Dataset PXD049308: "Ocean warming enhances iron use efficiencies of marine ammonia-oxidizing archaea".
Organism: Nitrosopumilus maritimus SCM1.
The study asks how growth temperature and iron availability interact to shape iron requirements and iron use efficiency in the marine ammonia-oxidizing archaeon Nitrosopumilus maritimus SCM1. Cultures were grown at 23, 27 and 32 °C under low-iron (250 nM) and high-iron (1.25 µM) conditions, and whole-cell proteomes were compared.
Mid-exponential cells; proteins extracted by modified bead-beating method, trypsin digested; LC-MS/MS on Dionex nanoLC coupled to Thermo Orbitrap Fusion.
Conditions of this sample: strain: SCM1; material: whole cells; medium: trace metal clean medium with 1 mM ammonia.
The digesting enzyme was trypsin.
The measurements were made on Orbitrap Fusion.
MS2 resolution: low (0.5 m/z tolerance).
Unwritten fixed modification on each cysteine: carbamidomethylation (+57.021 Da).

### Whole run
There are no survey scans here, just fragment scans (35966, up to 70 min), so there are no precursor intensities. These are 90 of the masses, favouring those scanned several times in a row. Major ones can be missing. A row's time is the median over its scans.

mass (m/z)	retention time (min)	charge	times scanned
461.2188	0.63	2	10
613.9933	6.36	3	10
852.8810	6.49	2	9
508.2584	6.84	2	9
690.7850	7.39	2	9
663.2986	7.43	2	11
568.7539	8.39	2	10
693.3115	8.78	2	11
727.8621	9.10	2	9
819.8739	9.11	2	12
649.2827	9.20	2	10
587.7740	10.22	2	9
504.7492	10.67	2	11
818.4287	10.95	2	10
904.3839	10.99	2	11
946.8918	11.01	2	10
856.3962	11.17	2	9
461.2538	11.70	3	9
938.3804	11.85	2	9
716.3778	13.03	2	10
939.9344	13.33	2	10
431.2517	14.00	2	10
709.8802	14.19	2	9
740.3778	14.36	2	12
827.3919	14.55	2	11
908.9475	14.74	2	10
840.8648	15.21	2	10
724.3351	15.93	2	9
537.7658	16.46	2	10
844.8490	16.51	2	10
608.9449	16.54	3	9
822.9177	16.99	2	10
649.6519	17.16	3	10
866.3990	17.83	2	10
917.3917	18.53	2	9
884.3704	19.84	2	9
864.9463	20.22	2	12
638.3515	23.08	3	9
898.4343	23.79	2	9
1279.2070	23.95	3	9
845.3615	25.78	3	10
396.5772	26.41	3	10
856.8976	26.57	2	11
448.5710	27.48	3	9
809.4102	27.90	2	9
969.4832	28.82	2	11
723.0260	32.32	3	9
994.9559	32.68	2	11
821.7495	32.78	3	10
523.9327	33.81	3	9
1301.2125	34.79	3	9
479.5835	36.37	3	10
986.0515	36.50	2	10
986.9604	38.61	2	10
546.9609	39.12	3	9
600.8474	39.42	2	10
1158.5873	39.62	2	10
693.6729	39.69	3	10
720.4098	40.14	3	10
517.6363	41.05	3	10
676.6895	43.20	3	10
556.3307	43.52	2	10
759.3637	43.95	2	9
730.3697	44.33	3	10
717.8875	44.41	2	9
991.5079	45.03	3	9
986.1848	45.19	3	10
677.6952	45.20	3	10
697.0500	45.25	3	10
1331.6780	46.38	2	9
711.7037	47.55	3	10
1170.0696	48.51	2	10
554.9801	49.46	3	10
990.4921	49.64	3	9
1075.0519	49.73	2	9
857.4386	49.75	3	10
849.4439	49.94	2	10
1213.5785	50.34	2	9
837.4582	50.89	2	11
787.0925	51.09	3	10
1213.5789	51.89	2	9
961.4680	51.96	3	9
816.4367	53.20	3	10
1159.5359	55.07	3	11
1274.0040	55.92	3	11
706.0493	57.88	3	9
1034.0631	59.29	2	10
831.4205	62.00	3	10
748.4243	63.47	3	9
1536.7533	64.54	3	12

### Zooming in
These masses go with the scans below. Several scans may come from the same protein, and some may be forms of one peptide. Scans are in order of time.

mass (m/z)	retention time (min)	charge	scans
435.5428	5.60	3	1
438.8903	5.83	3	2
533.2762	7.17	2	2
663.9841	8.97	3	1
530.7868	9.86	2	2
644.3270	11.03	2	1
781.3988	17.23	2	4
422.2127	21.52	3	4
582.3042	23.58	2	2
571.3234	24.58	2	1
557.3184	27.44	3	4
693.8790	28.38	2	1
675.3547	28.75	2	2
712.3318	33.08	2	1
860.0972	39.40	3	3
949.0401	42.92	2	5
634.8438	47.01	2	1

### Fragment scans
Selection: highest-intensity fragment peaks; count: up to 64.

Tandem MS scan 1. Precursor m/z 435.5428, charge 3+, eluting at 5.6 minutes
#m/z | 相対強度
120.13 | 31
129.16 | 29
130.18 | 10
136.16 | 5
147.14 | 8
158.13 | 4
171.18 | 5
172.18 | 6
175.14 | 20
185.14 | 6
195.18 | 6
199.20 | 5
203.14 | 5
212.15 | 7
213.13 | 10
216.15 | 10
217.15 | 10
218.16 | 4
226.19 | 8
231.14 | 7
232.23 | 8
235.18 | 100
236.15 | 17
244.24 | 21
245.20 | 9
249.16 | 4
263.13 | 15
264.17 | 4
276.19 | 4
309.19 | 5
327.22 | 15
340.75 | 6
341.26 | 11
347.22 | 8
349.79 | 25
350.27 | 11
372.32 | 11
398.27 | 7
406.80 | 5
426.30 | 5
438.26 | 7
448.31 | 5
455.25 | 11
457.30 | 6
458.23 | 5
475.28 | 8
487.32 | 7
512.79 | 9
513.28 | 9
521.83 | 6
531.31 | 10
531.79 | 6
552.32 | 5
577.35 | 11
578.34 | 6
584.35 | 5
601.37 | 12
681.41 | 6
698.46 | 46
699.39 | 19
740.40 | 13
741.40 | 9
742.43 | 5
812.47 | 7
What each peak is: {"y_1": 147.14, "y_2": 244.24, "y_3": 372.32, "y_4": 487.32, "y_5": 601.37, "y_6": 698.46, "y_6(2+)": 349.79, "y_7": 812.47, "y_7(2+)": 406.80, "y_8(2+)": 457.30, "y_9(2+)": 521.83, "b_2": 263.13, "b_9(2+)": 531.31, "y_1-H2O": 129.16, "y_2-H2O": 226.19, "y_5-NH3": 584.35, "y_6-NH3": 681.41, "y_9-H2O(2+)": 512.79, "b_4-H2O": 475.28, "a_2": 235.18, "imm. F": 120.13, "y_6 isotope": 699.39}
Top candidate: DFETNPNDKPK (99%)
From: Leucine--tRNA ligase (leuS, A9A564)

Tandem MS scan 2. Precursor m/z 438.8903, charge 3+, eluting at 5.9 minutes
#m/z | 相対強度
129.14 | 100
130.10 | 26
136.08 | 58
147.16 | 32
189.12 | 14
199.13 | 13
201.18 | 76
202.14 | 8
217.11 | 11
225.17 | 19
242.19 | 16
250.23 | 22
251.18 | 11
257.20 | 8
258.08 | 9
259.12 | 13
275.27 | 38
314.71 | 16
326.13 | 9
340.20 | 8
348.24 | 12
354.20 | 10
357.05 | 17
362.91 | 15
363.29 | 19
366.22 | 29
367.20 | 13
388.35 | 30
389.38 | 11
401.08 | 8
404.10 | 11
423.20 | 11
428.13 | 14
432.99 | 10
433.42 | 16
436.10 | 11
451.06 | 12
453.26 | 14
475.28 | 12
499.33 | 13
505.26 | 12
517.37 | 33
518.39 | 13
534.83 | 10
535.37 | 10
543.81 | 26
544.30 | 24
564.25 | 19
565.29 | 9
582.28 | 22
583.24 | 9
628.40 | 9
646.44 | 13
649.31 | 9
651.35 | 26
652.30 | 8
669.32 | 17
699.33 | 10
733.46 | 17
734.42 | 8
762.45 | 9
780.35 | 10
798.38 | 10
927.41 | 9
What each peak is: {"y_1": 147.16, "y_2": 275.27, "y_3": 388.35, "y_4": 517.37, "y_5": 646.44, "y_6": 733.46, "y_8(2+)": 475.28, "y_9(2+)": 543.81, "b_3": 366.22, "b_4": 453.26, "b_5": 582.28, "b_6": 669.32, "b_7": 798.38, "b_8": 927.41, "y_1-H2O": 129.14, "y_2-H2O": 257.20, "y_4-H2O": 499.33, "b_3-H2O": 348.24, "b_5-H2O": 564.25, "b_6-H2O": 651.35, "b_7-H2O": 780.35, "a_2": 201.18, "parent-H2O(3+)": 432.99, "y_3 isotope": 389.38, "y_4 isotope": 518.39, "b_5-H2O isotope": 565.29, "b_5 isotope": 583.24, "b_6-H2O isotope": 652.30, "y_6 isotope": 734.42}
Top candidate: DLHSESEEIKK (99%)
From: Leucine--tRNA ligase (leuS, A9A564)

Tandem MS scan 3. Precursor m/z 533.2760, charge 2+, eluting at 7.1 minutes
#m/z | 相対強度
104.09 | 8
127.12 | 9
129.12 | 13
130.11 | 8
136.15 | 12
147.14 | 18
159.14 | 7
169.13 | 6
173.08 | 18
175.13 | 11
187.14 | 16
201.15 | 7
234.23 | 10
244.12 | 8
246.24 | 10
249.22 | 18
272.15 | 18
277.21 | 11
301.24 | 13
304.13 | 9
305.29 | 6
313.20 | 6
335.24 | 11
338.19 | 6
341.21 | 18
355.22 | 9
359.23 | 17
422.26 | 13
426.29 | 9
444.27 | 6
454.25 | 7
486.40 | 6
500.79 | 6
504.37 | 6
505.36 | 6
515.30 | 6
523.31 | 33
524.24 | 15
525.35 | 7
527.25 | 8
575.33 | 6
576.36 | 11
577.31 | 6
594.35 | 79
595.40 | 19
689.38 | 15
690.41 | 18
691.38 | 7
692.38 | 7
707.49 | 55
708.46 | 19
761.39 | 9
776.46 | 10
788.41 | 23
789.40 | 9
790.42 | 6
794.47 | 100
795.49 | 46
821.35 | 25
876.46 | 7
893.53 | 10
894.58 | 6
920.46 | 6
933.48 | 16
What each peak is: {"y_1": 147.14, "y_2": 234.23, "y_3": 335.24, "y_4": 422.26, "y_5": 523.31, "y_6": 594.35, "y_7": 707.49, "y_8": 794.47, "y_9": 893.53, "b_2": 173.08, "b_3": 272.15, "b_4": 359.23, "y_1-H2O": 129.12, "y_5-H2O": 505.36, "y_6-H2O": 576.36, "y_7-H2O": 689.38, "y_7-NH3": 690.41, "y_8-H2O": 776.46, "y_9-NH3": 876.46, "b_4-H2O": 341.21, "b_5-H2O": 454.25, "a_3": 244.12, "a_5": 444.27, "a_6": 515.30, "y_6 isotope": 595.40, "y_7-NH3 isotope": 691.38, "y_7 isotope": 708.46, "y_8 isotope": 795.49, "y_9 isotope": 894.58}
Top candidate: GDVSLATSTSK (99%)
From: Leucine--tRNA ligase (leuS, A9A564)

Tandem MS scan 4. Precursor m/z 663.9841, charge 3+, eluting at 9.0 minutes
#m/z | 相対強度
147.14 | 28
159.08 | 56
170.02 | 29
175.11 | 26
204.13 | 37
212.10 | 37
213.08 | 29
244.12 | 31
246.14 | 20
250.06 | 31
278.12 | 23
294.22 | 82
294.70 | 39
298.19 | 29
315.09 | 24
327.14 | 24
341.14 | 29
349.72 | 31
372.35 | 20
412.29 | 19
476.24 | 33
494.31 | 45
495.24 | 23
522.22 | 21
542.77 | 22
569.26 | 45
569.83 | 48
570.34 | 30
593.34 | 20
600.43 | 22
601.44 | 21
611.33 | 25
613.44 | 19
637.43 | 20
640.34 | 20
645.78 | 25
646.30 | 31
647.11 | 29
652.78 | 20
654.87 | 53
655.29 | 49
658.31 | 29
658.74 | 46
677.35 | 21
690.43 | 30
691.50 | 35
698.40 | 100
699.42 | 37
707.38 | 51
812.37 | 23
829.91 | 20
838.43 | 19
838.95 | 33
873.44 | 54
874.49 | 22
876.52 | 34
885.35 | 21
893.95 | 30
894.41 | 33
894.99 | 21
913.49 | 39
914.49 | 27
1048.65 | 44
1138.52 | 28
Relative to scan 1, this peptide measures about 685.32 Da heavier. The peaks in common include that scan's y_1, y_2, y_3, y_6, y_6(2+), y_7 and y_9(2+).
What each peak is: {"y_1": 147.14, "y_2": 244.12, "y_3": 372.35, "y_6": 698.40, "y_6(2+)": 349.72, "y_7": 812.37, "y_8": 913.49, "y_9(2+)": 522.22, "y_11(2+)": 652.78, "y_14(2+)": 838.43, "b_2": 315.09, "b_2-NH3": 298.19, "imm. W": 159.08, "y_6 isotope": 699.42, "y_8 isotope": 914.49}
Top candidate: WQENKDFETNPNDKPK (99%)
From: Leucine--tRNA ligase (leuS, A9A564)

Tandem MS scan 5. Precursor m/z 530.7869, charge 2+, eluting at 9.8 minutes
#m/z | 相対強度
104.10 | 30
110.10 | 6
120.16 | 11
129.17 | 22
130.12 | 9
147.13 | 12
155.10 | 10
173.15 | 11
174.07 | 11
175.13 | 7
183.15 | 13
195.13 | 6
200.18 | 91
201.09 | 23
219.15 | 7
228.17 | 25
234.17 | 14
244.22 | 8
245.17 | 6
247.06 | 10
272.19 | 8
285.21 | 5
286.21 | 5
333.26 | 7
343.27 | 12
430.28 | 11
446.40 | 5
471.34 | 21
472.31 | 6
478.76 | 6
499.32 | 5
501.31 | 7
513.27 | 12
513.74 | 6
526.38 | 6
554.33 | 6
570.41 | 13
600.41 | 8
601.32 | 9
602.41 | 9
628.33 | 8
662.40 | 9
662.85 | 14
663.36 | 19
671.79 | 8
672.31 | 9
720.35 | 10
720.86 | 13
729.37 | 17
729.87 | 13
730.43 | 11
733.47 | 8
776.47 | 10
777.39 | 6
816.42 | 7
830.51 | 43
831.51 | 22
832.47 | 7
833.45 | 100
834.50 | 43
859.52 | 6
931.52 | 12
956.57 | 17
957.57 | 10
What each peak is: {"y_1": 147.13, "y_2": 234.17, "y_3": 333.26, "y_4": 446.40, "y_6": 662.40, "y_7": 776.47, "y_8": 833.45, "b_2": 228.17, "b_3": 285.21, "y_1-H2O": 129.17, "y_8-NH3": 816.42, "a_2": 200.18, "y_8 isotope": 834.50}
Top candidate: NLGNSELVSK (99%)
From: Leucine--tRNA ligase (leuS, A9A564)

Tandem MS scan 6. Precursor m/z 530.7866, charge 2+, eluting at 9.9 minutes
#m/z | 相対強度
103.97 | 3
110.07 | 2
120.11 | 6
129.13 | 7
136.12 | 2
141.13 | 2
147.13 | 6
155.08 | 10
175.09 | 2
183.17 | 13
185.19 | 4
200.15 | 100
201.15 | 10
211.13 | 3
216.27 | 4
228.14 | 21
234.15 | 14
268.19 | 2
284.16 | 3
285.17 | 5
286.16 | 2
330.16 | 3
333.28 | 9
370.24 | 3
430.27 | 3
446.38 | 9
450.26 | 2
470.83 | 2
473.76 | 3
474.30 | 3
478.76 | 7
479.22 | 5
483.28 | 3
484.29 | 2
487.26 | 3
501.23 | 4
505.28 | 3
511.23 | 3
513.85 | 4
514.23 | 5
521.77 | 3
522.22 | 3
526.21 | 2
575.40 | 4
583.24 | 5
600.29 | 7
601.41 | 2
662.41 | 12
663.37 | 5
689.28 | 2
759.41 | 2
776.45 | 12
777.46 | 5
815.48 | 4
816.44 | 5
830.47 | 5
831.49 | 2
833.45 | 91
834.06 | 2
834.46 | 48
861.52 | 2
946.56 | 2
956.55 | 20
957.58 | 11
The same precursor as scan 5 and at about the same time. Shared peaks include scan 5's b_3, y_1, y_2, y_3, y_4, y_6, y_7 and y_8.
What each peak is: {"y_1": 147.13, "y_2": 234.15, "y_3": 333.28, "y_4": 446.38, "y_5": 575.40, "y_6": 662.41, "y_7": 776.45, "y_8": 833.45, "y_9": 946.56, "y_9(2+)": 473.76, "b_2": 228.14, "b_3": 285.17, "y_1-H2O": 129.13, "y_7-NH3": 759.41, "y_8-H2O": 815.48, "y_8-NH3": 816.44, "b_2-NH3": 211.13, "b_3-NH3": 268.19, "a_2": 200.15, "y_6 isotope": 663.37, "y_7 isotope": 777.46}
Top candidate: NLGNSELVSK (99%)
From: Leucine--tRNA ligase (leuS, A9A564)

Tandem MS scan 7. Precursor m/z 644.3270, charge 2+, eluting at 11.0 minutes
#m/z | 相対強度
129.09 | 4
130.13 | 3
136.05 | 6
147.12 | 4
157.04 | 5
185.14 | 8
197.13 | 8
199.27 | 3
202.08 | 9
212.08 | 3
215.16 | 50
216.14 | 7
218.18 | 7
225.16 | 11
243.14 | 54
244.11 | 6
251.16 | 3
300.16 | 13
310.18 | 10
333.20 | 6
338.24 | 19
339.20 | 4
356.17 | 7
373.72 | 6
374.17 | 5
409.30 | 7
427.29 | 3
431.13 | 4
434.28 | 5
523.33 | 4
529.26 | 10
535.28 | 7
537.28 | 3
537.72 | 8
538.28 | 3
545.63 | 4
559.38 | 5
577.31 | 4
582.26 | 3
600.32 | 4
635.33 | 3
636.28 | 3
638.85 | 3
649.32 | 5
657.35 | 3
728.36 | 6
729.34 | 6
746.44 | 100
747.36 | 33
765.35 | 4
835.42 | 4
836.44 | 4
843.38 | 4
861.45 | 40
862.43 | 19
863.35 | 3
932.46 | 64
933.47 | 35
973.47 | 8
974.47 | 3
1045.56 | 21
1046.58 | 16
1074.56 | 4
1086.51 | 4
What each peak is: {"y_1": 147.12, "y_2": 218.18, "y_3": 333.20, "y_4": 434.28, "y_5": 535.28, "y_6": 649.32, "y_7": 746.44, "y_7(2+)": 373.72, "y_8": 861.45, "y_9": 932.46, "y_10": 1045.56, "y_10(2+)": 523.33, "b_2": 243.14, "b_3": 356.17, "b_4": 427.29, "y_1-H2O": 129.09, "y_7-H2O": 728.36, "y_7-NH3": 729.34, "y_8-H2O": 843.38, "b_2-H2O": 225.16, "b_3-H2O": 338.24, "b_4-H2O": 409.30, "a_2": 215.16, "parent-H2O(2+)": 635.33, "y_7 isotope": 747.36, "y_8 isotope": 862.43, "y_9 isotope": 933.47, "y_10 isotope": 1046.58}
Top candidate: ELIADPNTTDAK (99%)
From: Leucine--tRNA ligase (leuS, A9A564)

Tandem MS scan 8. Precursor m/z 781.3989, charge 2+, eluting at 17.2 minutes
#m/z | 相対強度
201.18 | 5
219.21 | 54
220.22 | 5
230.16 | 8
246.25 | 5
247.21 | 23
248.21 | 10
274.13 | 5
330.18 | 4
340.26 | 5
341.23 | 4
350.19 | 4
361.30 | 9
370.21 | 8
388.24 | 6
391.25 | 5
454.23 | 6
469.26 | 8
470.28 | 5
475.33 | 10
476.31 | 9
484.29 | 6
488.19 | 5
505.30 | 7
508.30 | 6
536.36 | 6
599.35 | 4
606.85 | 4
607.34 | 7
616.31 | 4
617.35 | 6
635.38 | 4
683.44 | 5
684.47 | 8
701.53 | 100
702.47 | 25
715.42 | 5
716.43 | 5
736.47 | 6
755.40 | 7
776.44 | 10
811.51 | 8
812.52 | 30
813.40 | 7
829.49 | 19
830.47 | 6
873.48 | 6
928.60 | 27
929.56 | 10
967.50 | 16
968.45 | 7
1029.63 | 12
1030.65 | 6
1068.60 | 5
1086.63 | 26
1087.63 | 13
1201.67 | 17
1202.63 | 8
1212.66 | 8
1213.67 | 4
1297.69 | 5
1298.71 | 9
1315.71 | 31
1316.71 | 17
What each peak is: {"y_2": 248.21, "y_4": 475.33, "y_6": 701.53, "y_7": 829.49, "y_8": 928.60, "y_9": 1029.63, "y_10": 1086.63, "y_11": 1201.67, "y_12": 1315.71, "b_2": 247.21, "b_4": 476.31, "y_6-H2O": 683.44, "y_6-NH3": 684.47, "y_7-H2O": 811.51, "y_7-NH3": 812.52, "y_10-H2O": 1068.60, "y_12-NH3": 1298.71, "b_6-H2O": 616.31, "b_6-NH3": 617.35, "b_7-H2O": 715.42, "b_7-NH3": 716.43, "a_2": 219.21, "a_5": 505.30, "y_2-H2O or b_2-NH3": 230.16, "b_3 or y_3": 361.30, "y_6 isotope": 702.47, "y_7-NH3 isotope": 813.40, "y_7 isotope": 830.47, "y_8 isotope": 929.56, "y_9 isotope": 1030.65, "y_11 isotope": 1202.63, "y_12 isotope": 1316.71}
Top candidate: FVNDGTVQPENLTK (99%)
From: Leucine--tRNA ligase (leuS, A9A564)

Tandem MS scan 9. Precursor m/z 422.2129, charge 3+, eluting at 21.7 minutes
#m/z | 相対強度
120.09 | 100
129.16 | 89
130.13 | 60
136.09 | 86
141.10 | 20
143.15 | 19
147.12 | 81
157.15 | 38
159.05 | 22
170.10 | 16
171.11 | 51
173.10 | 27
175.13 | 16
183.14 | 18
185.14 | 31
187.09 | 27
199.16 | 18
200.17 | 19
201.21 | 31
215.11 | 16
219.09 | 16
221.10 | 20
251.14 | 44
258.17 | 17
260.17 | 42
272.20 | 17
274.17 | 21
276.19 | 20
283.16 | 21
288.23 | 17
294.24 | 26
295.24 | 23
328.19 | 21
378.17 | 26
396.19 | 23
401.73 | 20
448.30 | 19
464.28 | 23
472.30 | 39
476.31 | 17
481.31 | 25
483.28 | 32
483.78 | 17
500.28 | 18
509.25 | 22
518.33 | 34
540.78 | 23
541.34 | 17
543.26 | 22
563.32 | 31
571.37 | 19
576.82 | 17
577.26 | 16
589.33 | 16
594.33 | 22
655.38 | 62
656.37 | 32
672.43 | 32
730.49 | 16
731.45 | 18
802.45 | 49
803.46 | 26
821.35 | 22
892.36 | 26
What each peak is: {"y_1": 147.12, "y_2": 260.17, "y_4": 518.33, "y_5": 655.38, "y_5(2+)": 328.19, "y_6": 802.45, "y_6(2+)": 401.73, "y_7(2+)": 483.28, "y_8(2+)": 540.78, "b_2": 185.14, "y_1-H2O": 129.16, "y_4-H2O": 500.28, "a_2": 157.15, "a_3": 272.20, "imm. F": 120.09, "imm. Y": 136.09, "y_5 isotope": 656.37, "y_6 isotope": 803.46}
Top candidate: IADYFHEEIK (99%)
From: Leucine--tRNA ligase (leuS, A9A564)

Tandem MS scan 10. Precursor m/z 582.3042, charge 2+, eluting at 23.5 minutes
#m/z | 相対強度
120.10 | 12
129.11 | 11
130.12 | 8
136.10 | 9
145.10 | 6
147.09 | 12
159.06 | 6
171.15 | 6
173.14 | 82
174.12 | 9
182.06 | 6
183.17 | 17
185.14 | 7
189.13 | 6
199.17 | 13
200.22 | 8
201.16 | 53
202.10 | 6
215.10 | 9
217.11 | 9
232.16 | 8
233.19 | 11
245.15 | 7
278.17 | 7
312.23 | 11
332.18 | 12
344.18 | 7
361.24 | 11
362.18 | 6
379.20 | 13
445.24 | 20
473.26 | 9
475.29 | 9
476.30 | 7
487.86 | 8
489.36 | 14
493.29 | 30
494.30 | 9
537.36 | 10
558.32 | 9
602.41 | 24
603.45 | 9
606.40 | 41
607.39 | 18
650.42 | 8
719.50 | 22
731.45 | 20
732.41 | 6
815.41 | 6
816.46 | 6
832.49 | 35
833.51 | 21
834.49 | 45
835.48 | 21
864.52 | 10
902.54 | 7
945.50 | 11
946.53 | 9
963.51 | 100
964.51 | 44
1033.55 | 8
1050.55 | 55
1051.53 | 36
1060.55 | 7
What each peak is: {"y_1": 147.09, "y_2": 278.17, "y_3": 379.20, "y_4": 493.29, "y_5": 606.40, "y_6": 719.50, "y_7": 834.49, "y_8": 963.51, "y_9": 1050.55, "b_2": 201.16, "b_4": 445.24, "b_5": 558.32, "y_1-H2O": 129.11, "y_3-H2O": 361.24, "y_4-H2O": 475.29, "y_7-H2O": 816.46, "y_8-H2O": 945.50, "y_9-NH3": 1033.55, "b_2-H2O": 183.17, "b_3-H2O": 312.23, "a_2": 173.14, "y_4 isotope": 494.30, "y_5 isotope": 607.39, "y_7 isotope": 835.48, "y_8 isotope": 964.51, "y_9 isotope": 1051.53}
Top candidate: LSEDIINTMK (99%)
From: Leucine--tRNA ligase (leuS, A9A564)

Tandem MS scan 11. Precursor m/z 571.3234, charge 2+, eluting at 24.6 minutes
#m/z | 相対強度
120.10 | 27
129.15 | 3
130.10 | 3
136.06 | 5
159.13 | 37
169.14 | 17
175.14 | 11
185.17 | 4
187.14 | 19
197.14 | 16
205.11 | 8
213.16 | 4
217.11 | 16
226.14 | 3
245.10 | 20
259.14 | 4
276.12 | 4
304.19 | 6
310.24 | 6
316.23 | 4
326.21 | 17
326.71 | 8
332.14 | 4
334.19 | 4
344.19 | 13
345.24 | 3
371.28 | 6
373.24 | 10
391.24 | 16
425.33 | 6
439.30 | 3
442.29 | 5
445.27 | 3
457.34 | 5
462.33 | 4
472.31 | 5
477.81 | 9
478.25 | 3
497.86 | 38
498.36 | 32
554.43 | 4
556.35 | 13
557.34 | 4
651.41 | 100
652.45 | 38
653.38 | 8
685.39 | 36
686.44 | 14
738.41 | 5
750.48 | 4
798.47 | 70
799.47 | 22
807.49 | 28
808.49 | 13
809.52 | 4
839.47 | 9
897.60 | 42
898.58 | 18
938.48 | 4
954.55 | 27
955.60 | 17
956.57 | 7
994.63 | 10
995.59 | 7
What each peak is: {"y_1": 175.14, "y_3": 371.28, "y_4": 442.29, "y_5": 556.35, "y_6": 685.39, "y_7": 798.47, "y_8": 897.60, "y_9": 994.63, "y_9(2+)": 497.86, "b_2": 245.10, "b_3": 344.19, "b_4": 457.34, "y_4-NH3": 425.33, "b_3-H2O": 326.21, "b_4-H2O": 439.30, "a_2": 217.11, "a_3": 316.23, "y_5 isotope": 557.34, "y_6 isotope": 686.44, "y_7 isotope": 799.47, "y_8 isotope": 898.58, "y_9 isotope": 995.59}
Top candidate: FPVLENAPVR (99%)
From: Leucine--tRNA ligase (leuS, A9A564)

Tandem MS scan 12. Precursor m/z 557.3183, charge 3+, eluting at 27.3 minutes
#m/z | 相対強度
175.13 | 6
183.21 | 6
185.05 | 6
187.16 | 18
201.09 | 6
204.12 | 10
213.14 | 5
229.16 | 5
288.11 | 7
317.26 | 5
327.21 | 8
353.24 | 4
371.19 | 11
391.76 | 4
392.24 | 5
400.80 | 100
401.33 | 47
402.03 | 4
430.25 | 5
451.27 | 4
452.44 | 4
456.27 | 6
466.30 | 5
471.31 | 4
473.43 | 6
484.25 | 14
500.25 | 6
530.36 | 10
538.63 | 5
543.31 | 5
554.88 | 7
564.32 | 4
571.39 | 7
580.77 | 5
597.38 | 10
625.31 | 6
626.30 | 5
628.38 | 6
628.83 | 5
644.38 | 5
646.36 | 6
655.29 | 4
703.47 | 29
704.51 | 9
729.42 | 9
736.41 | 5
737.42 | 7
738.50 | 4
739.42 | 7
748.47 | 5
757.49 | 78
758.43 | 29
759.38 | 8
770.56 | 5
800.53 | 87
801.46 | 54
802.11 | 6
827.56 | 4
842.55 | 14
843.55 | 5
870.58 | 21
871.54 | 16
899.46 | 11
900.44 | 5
What each peak is: {"y_2": 204.12, "y_3": 317.26, "y_6": 646.36, "y_7": 703.47, "y_8": 800.53, "y_8(2+)": 400.80, "b_5": 571.39, "b_7": 757.49, "b_8": 870.58, "b_9(2+)": 484.25, "y_2-NH3": 187.16, "b_7-H2O": 739.42, "a_7": 729.42, "a_8": 842.55, "y_7 isotope": 704.51, "b_7 isotope": 758.43, "y_8 isotope": 801.46}
Top candidate: KVEITGEIPGSEIIGK (99%)
From: Leucine--tRNA ligase (leuS, A9A564)

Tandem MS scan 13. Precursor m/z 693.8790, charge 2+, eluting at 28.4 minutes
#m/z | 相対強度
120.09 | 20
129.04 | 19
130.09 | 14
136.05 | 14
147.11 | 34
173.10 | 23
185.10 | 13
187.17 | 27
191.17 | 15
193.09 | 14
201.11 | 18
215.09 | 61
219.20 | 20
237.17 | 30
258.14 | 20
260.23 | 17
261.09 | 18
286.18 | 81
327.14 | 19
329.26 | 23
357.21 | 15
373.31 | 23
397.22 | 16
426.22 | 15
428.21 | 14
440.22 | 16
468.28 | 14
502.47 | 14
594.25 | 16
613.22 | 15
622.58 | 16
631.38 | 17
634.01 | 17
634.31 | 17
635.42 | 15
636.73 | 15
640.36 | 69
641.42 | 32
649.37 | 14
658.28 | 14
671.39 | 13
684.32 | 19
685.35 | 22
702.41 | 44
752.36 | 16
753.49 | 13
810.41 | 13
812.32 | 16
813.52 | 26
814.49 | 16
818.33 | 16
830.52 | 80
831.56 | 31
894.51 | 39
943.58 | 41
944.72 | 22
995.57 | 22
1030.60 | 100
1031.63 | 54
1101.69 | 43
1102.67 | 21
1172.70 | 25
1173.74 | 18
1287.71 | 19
What each peak is: {"y_1": 147.11, "y_2": 260.23, "y_3": 373.31, "y_4": 502.47, "y_5": 631.38, "y_6": 702.41, "y_7": 830.52, "y_8": 943.58, "y_9": 1030.60, "y_10": 1101.69, "y_11": 1172.70, "y_12": 1287.71, "b_2": 215.09, "b_3": 286.18, "b_4": 357.21, "y_1-H2O": 129.04, "b_5-H2O": 426.22, "a_2": 187.17, "a_3": 258.14, "a_4": 329.26, "y_7 isotope": 831.56, "y_8 isotope": 944.72, "y_9 isotope": 1031.63, "y_10 isotope": 1102.67, "y_11 isotope": 1173.74}
Top candidate: VDAASIQAEELLK (99%)
From: Leucine--tRNA ligase (leuS, A9A564)

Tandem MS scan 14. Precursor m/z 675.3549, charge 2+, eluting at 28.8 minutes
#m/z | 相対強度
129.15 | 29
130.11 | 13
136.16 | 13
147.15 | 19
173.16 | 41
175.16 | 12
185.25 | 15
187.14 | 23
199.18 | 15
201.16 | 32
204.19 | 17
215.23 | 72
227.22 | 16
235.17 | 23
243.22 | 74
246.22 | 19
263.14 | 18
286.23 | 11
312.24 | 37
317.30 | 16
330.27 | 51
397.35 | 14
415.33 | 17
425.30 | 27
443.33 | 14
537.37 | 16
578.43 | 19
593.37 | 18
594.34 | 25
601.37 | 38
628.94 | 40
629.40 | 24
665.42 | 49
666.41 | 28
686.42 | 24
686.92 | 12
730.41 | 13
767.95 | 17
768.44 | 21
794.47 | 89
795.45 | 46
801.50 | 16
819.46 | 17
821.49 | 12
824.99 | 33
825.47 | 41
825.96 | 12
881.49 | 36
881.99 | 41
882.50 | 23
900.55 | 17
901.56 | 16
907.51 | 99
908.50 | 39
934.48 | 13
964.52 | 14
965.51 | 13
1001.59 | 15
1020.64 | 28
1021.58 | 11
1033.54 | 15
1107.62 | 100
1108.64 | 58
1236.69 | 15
What each peak is: {"y_1": 147.15, "y_5": 594.34, "y_6": 665.42, "y_7": 794.47, "y_8": 907.51, "y_9": 1020.64, "y_10": 1107.62, "y_11": 1236.69, "b_2": 243.22, "b_3": 330.27, "b_4": 443.33, "y_1-H2O": 129.15, "b_3-H2O": 312.24, "b_4-H2O": 425.30, "a_2": 215.23, "a_4": 415.33, "y_7 isotope": 795.45, "y_8 isotope": 908.50, "y_9 isotope": 1021.58, "y_10 isotope": 1108.64}
Top candidate: LESLLEACSSLK (99%)
From: Leucine--tRNA ligase (leuS, A9A564)

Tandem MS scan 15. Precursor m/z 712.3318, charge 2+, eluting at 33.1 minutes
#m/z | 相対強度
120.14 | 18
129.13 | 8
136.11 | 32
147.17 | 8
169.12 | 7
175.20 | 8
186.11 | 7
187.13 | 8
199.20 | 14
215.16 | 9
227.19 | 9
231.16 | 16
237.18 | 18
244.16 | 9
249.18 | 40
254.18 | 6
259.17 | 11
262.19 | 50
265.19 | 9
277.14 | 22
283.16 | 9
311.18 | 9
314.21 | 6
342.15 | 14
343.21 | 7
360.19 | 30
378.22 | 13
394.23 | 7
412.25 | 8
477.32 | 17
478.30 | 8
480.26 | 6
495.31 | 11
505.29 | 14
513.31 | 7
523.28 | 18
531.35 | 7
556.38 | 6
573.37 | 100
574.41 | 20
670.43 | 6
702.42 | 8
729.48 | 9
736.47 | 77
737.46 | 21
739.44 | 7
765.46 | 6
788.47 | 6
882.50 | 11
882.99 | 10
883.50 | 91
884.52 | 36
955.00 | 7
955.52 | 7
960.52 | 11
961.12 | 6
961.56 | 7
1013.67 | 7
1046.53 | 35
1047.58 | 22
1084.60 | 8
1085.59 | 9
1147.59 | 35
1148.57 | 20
What each peak is: {"y_1": 175.20, "y_2": 262.19, "y_5": 573.37, "y_6": 736.47, "y_7": 883.50, "y_8": 1046.53, "y_9": 1147.59, "b_2": 277.14, "b_3": 378.22, "b_8": 1047.58, "y_2-H2O": 244.16, "y_5-NH3": 556.38, "b_2-H2O": 259.17, "b_3-H2O": 360.19, "b_4-H2O": 523.28, "b_5-H2O": 670.43, "a_2": 249.18, "a_4": 513.31, "imm. F": 120.14, "imm. Y": 136.11, "y_5 isotope": 574.41, "y_6 isotope": 737.46, "y_7 isotope": 884.52, "y_9 isotope": 1148.57}
Top candidate: EFTYFYPVDSR (99%)
From: Leucine--tRNA ligase (leuS, A9A564)

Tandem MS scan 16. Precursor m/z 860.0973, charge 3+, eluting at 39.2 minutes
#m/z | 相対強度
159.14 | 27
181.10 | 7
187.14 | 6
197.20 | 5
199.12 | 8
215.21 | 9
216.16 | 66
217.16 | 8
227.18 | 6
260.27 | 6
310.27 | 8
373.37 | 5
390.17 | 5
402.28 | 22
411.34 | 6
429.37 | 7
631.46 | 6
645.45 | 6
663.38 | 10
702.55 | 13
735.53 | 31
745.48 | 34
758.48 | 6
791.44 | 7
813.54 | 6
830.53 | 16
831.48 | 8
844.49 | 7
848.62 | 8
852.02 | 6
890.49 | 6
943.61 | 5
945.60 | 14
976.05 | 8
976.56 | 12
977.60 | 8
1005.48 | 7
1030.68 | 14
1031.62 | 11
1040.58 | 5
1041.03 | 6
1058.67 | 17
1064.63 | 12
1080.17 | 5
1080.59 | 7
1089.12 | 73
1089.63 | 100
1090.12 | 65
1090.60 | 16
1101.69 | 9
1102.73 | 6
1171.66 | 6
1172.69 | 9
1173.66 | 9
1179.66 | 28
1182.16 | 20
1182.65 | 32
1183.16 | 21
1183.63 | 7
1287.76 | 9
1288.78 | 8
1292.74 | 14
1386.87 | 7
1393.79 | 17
Compared with scan 13, this peptide measures about 1191.53 Da heavier. Recurring here: that scan's y_5, y_6, y_7, y_8, y_9, y_10, y_11 and y_12.
What each peak is: {"y_2": 260.27, "y_3": 373.37, "y_3(2+)": 187.14, "y_5": 631.46, "y_6": 702.55, "y_7": 830.53, "y_8": 943.61, "y_9": 1030.68, "y_10": 1101.69, "y_11": 1172.69, "y_12": 1287.76, "y_13": 1386.87, "y_18(2+)": 976.05, "y_19(2+)": 1040.58, "y_20(2+)": 1089.12, "y_21(2+)": 1182.16, "b_2": 216.16, "b_3": 402.28, "b_6": 791.44, "b_9": 1064.63, "y_7-NH3": 813.54, "y_20-H2O(2+)": 1080.17, "b_2-NH3": 199.12, "imm. W": 159.14, "y_7 isotope": 831.48, "y_9 isotope": 1031.62, "y_10 isotope": 1102.73, "y_11 isotope": 1173.66, "y_12 isotope": 1288.78}
Top candidate: SQWPEYSADKVDAASIQAEELLK (99%)
From: Leucine--tRNA ligase (leuS, A9A564)

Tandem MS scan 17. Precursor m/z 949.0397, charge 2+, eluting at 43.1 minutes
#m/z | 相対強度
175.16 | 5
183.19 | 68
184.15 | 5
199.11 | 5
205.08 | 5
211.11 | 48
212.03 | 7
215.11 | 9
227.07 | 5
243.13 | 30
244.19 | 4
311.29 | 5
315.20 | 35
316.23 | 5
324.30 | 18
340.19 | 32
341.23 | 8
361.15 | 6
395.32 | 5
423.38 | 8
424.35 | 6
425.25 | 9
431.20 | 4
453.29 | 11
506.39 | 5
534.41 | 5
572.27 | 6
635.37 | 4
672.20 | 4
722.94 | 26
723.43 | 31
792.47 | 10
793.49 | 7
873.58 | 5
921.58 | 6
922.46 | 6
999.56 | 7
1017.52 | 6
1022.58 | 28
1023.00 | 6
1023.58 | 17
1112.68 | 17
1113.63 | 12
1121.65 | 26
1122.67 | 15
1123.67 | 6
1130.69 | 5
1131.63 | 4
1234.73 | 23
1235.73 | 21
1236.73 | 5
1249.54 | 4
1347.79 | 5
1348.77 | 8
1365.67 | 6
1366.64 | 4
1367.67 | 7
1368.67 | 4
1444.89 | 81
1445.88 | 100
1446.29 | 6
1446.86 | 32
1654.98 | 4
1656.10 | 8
What each peak is: {"y_3": 315.20, "y_6": 572.27, "y_8": 792.47, "y_9": 921.58, "y_10": 1022.58, "y_11": 1121.65, "y_12": 1234.73, "y_13": 1347.79, "y_14": 1444.89, "y_14(2+)": 722.94, "y_16": 1654.98, "b_2": 243.13, "b_3": 340.19, "b_4": 453.29, "a_2": 215.11, "a_4": 425.25, "a_6": 635.37, "y_11 isotope": 1122.67, "y_12 isotope": 1235.73}
Top candidate: LEPIPIIVTEGYGSIPAK (99%)
From: Leucine--tRNA ligase (leuS, A9A564)

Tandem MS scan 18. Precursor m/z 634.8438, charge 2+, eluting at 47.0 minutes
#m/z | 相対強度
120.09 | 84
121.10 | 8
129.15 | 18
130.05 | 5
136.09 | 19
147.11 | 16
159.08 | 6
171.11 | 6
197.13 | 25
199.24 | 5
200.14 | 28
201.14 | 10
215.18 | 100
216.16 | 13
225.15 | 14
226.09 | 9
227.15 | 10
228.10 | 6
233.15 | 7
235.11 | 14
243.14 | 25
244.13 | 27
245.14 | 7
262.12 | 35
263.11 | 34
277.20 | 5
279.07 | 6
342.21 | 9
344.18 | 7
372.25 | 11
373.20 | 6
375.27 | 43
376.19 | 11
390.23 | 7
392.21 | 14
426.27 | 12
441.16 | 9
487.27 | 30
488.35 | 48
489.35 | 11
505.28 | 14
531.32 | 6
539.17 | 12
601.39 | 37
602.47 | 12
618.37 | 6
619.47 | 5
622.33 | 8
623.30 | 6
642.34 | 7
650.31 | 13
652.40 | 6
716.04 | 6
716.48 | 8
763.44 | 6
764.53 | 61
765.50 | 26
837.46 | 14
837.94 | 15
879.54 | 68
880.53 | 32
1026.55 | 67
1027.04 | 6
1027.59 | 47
What each peak is: {"y_1": 147.11, "y_2": 262.12, "y_3": 375.27, "y_4": 488.35, "y_5": 601.39, "y_6": 764.53, "y_7": 879.54, "y_8": 1026.55, "b_2": 243.14, "b_3": 390.23, "b_4": 505.28, "y_1-H2O": 129.15, "y_2-H2O": 244.13, "b_2-H2O": 225.15, "b_3-H2O": 372.25, "b_4-H2O": 487.27, "b_5-H2O": 650.31, "b_6-H2O": 763.44, "a_2": 215.18, "imm. F": 120.09, "imm. Y": 136.09, "y_3 isotope": 376.19, "y_4 isotope": 489.35, "y_5 isotope": 602.47, "y_6 isotope": 765.50, "y_7 isotope": 880.53}
Top candidate: ELFDYLLLDK (99%)
From: Leucine--tRNA ligase (leuS, A9A564)

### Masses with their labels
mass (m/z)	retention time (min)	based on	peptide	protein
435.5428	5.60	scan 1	DFETNPNDKPK	leuS
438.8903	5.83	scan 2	DLHSESEEIKK	leuS
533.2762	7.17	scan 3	GDVSLATSTSK	leuS
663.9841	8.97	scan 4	WQENKDFETNPNDKPK	leuS
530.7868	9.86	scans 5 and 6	NLGNSELVSK	leuS
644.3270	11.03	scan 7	ELIADPNTTDAK	leuS
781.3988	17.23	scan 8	FVNDGTVQPENLTK	leuS
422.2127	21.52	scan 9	IADYFHEEIK	leuS
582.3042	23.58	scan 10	LSEDIINTMK	leuS
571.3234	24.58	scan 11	FPVLENAPVR	leuS
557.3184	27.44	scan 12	KVEITGEIPGSEIIGK	leuS
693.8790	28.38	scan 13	VDAASIQAEELLK	leuS
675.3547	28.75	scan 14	LESLLEACSSLK	leuS
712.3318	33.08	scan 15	EFTYFYPVDSR	leuS
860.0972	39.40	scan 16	SQWPEYSADKVDAASIQAEELLK	leuS
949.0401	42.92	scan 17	LEPIPIIVTEGYGSIPAK	leuS
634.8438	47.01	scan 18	ELFDYLLLDK	leuS

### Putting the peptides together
- Scans 1, 2, 3, 4, 5, 6, 7, 8, 9, 10, 11, 12, 13, 14, 15, 16, 17 and 18: 17 peptides of Leucine--tRNA ligase (leuS, A9A564). These scans cover residues 16-31, 121-130, 266-281, 336-353, 418-427, 522-566, 568-578, 672-683, 776-808, 862-873 and 885-895 of its 955 residues.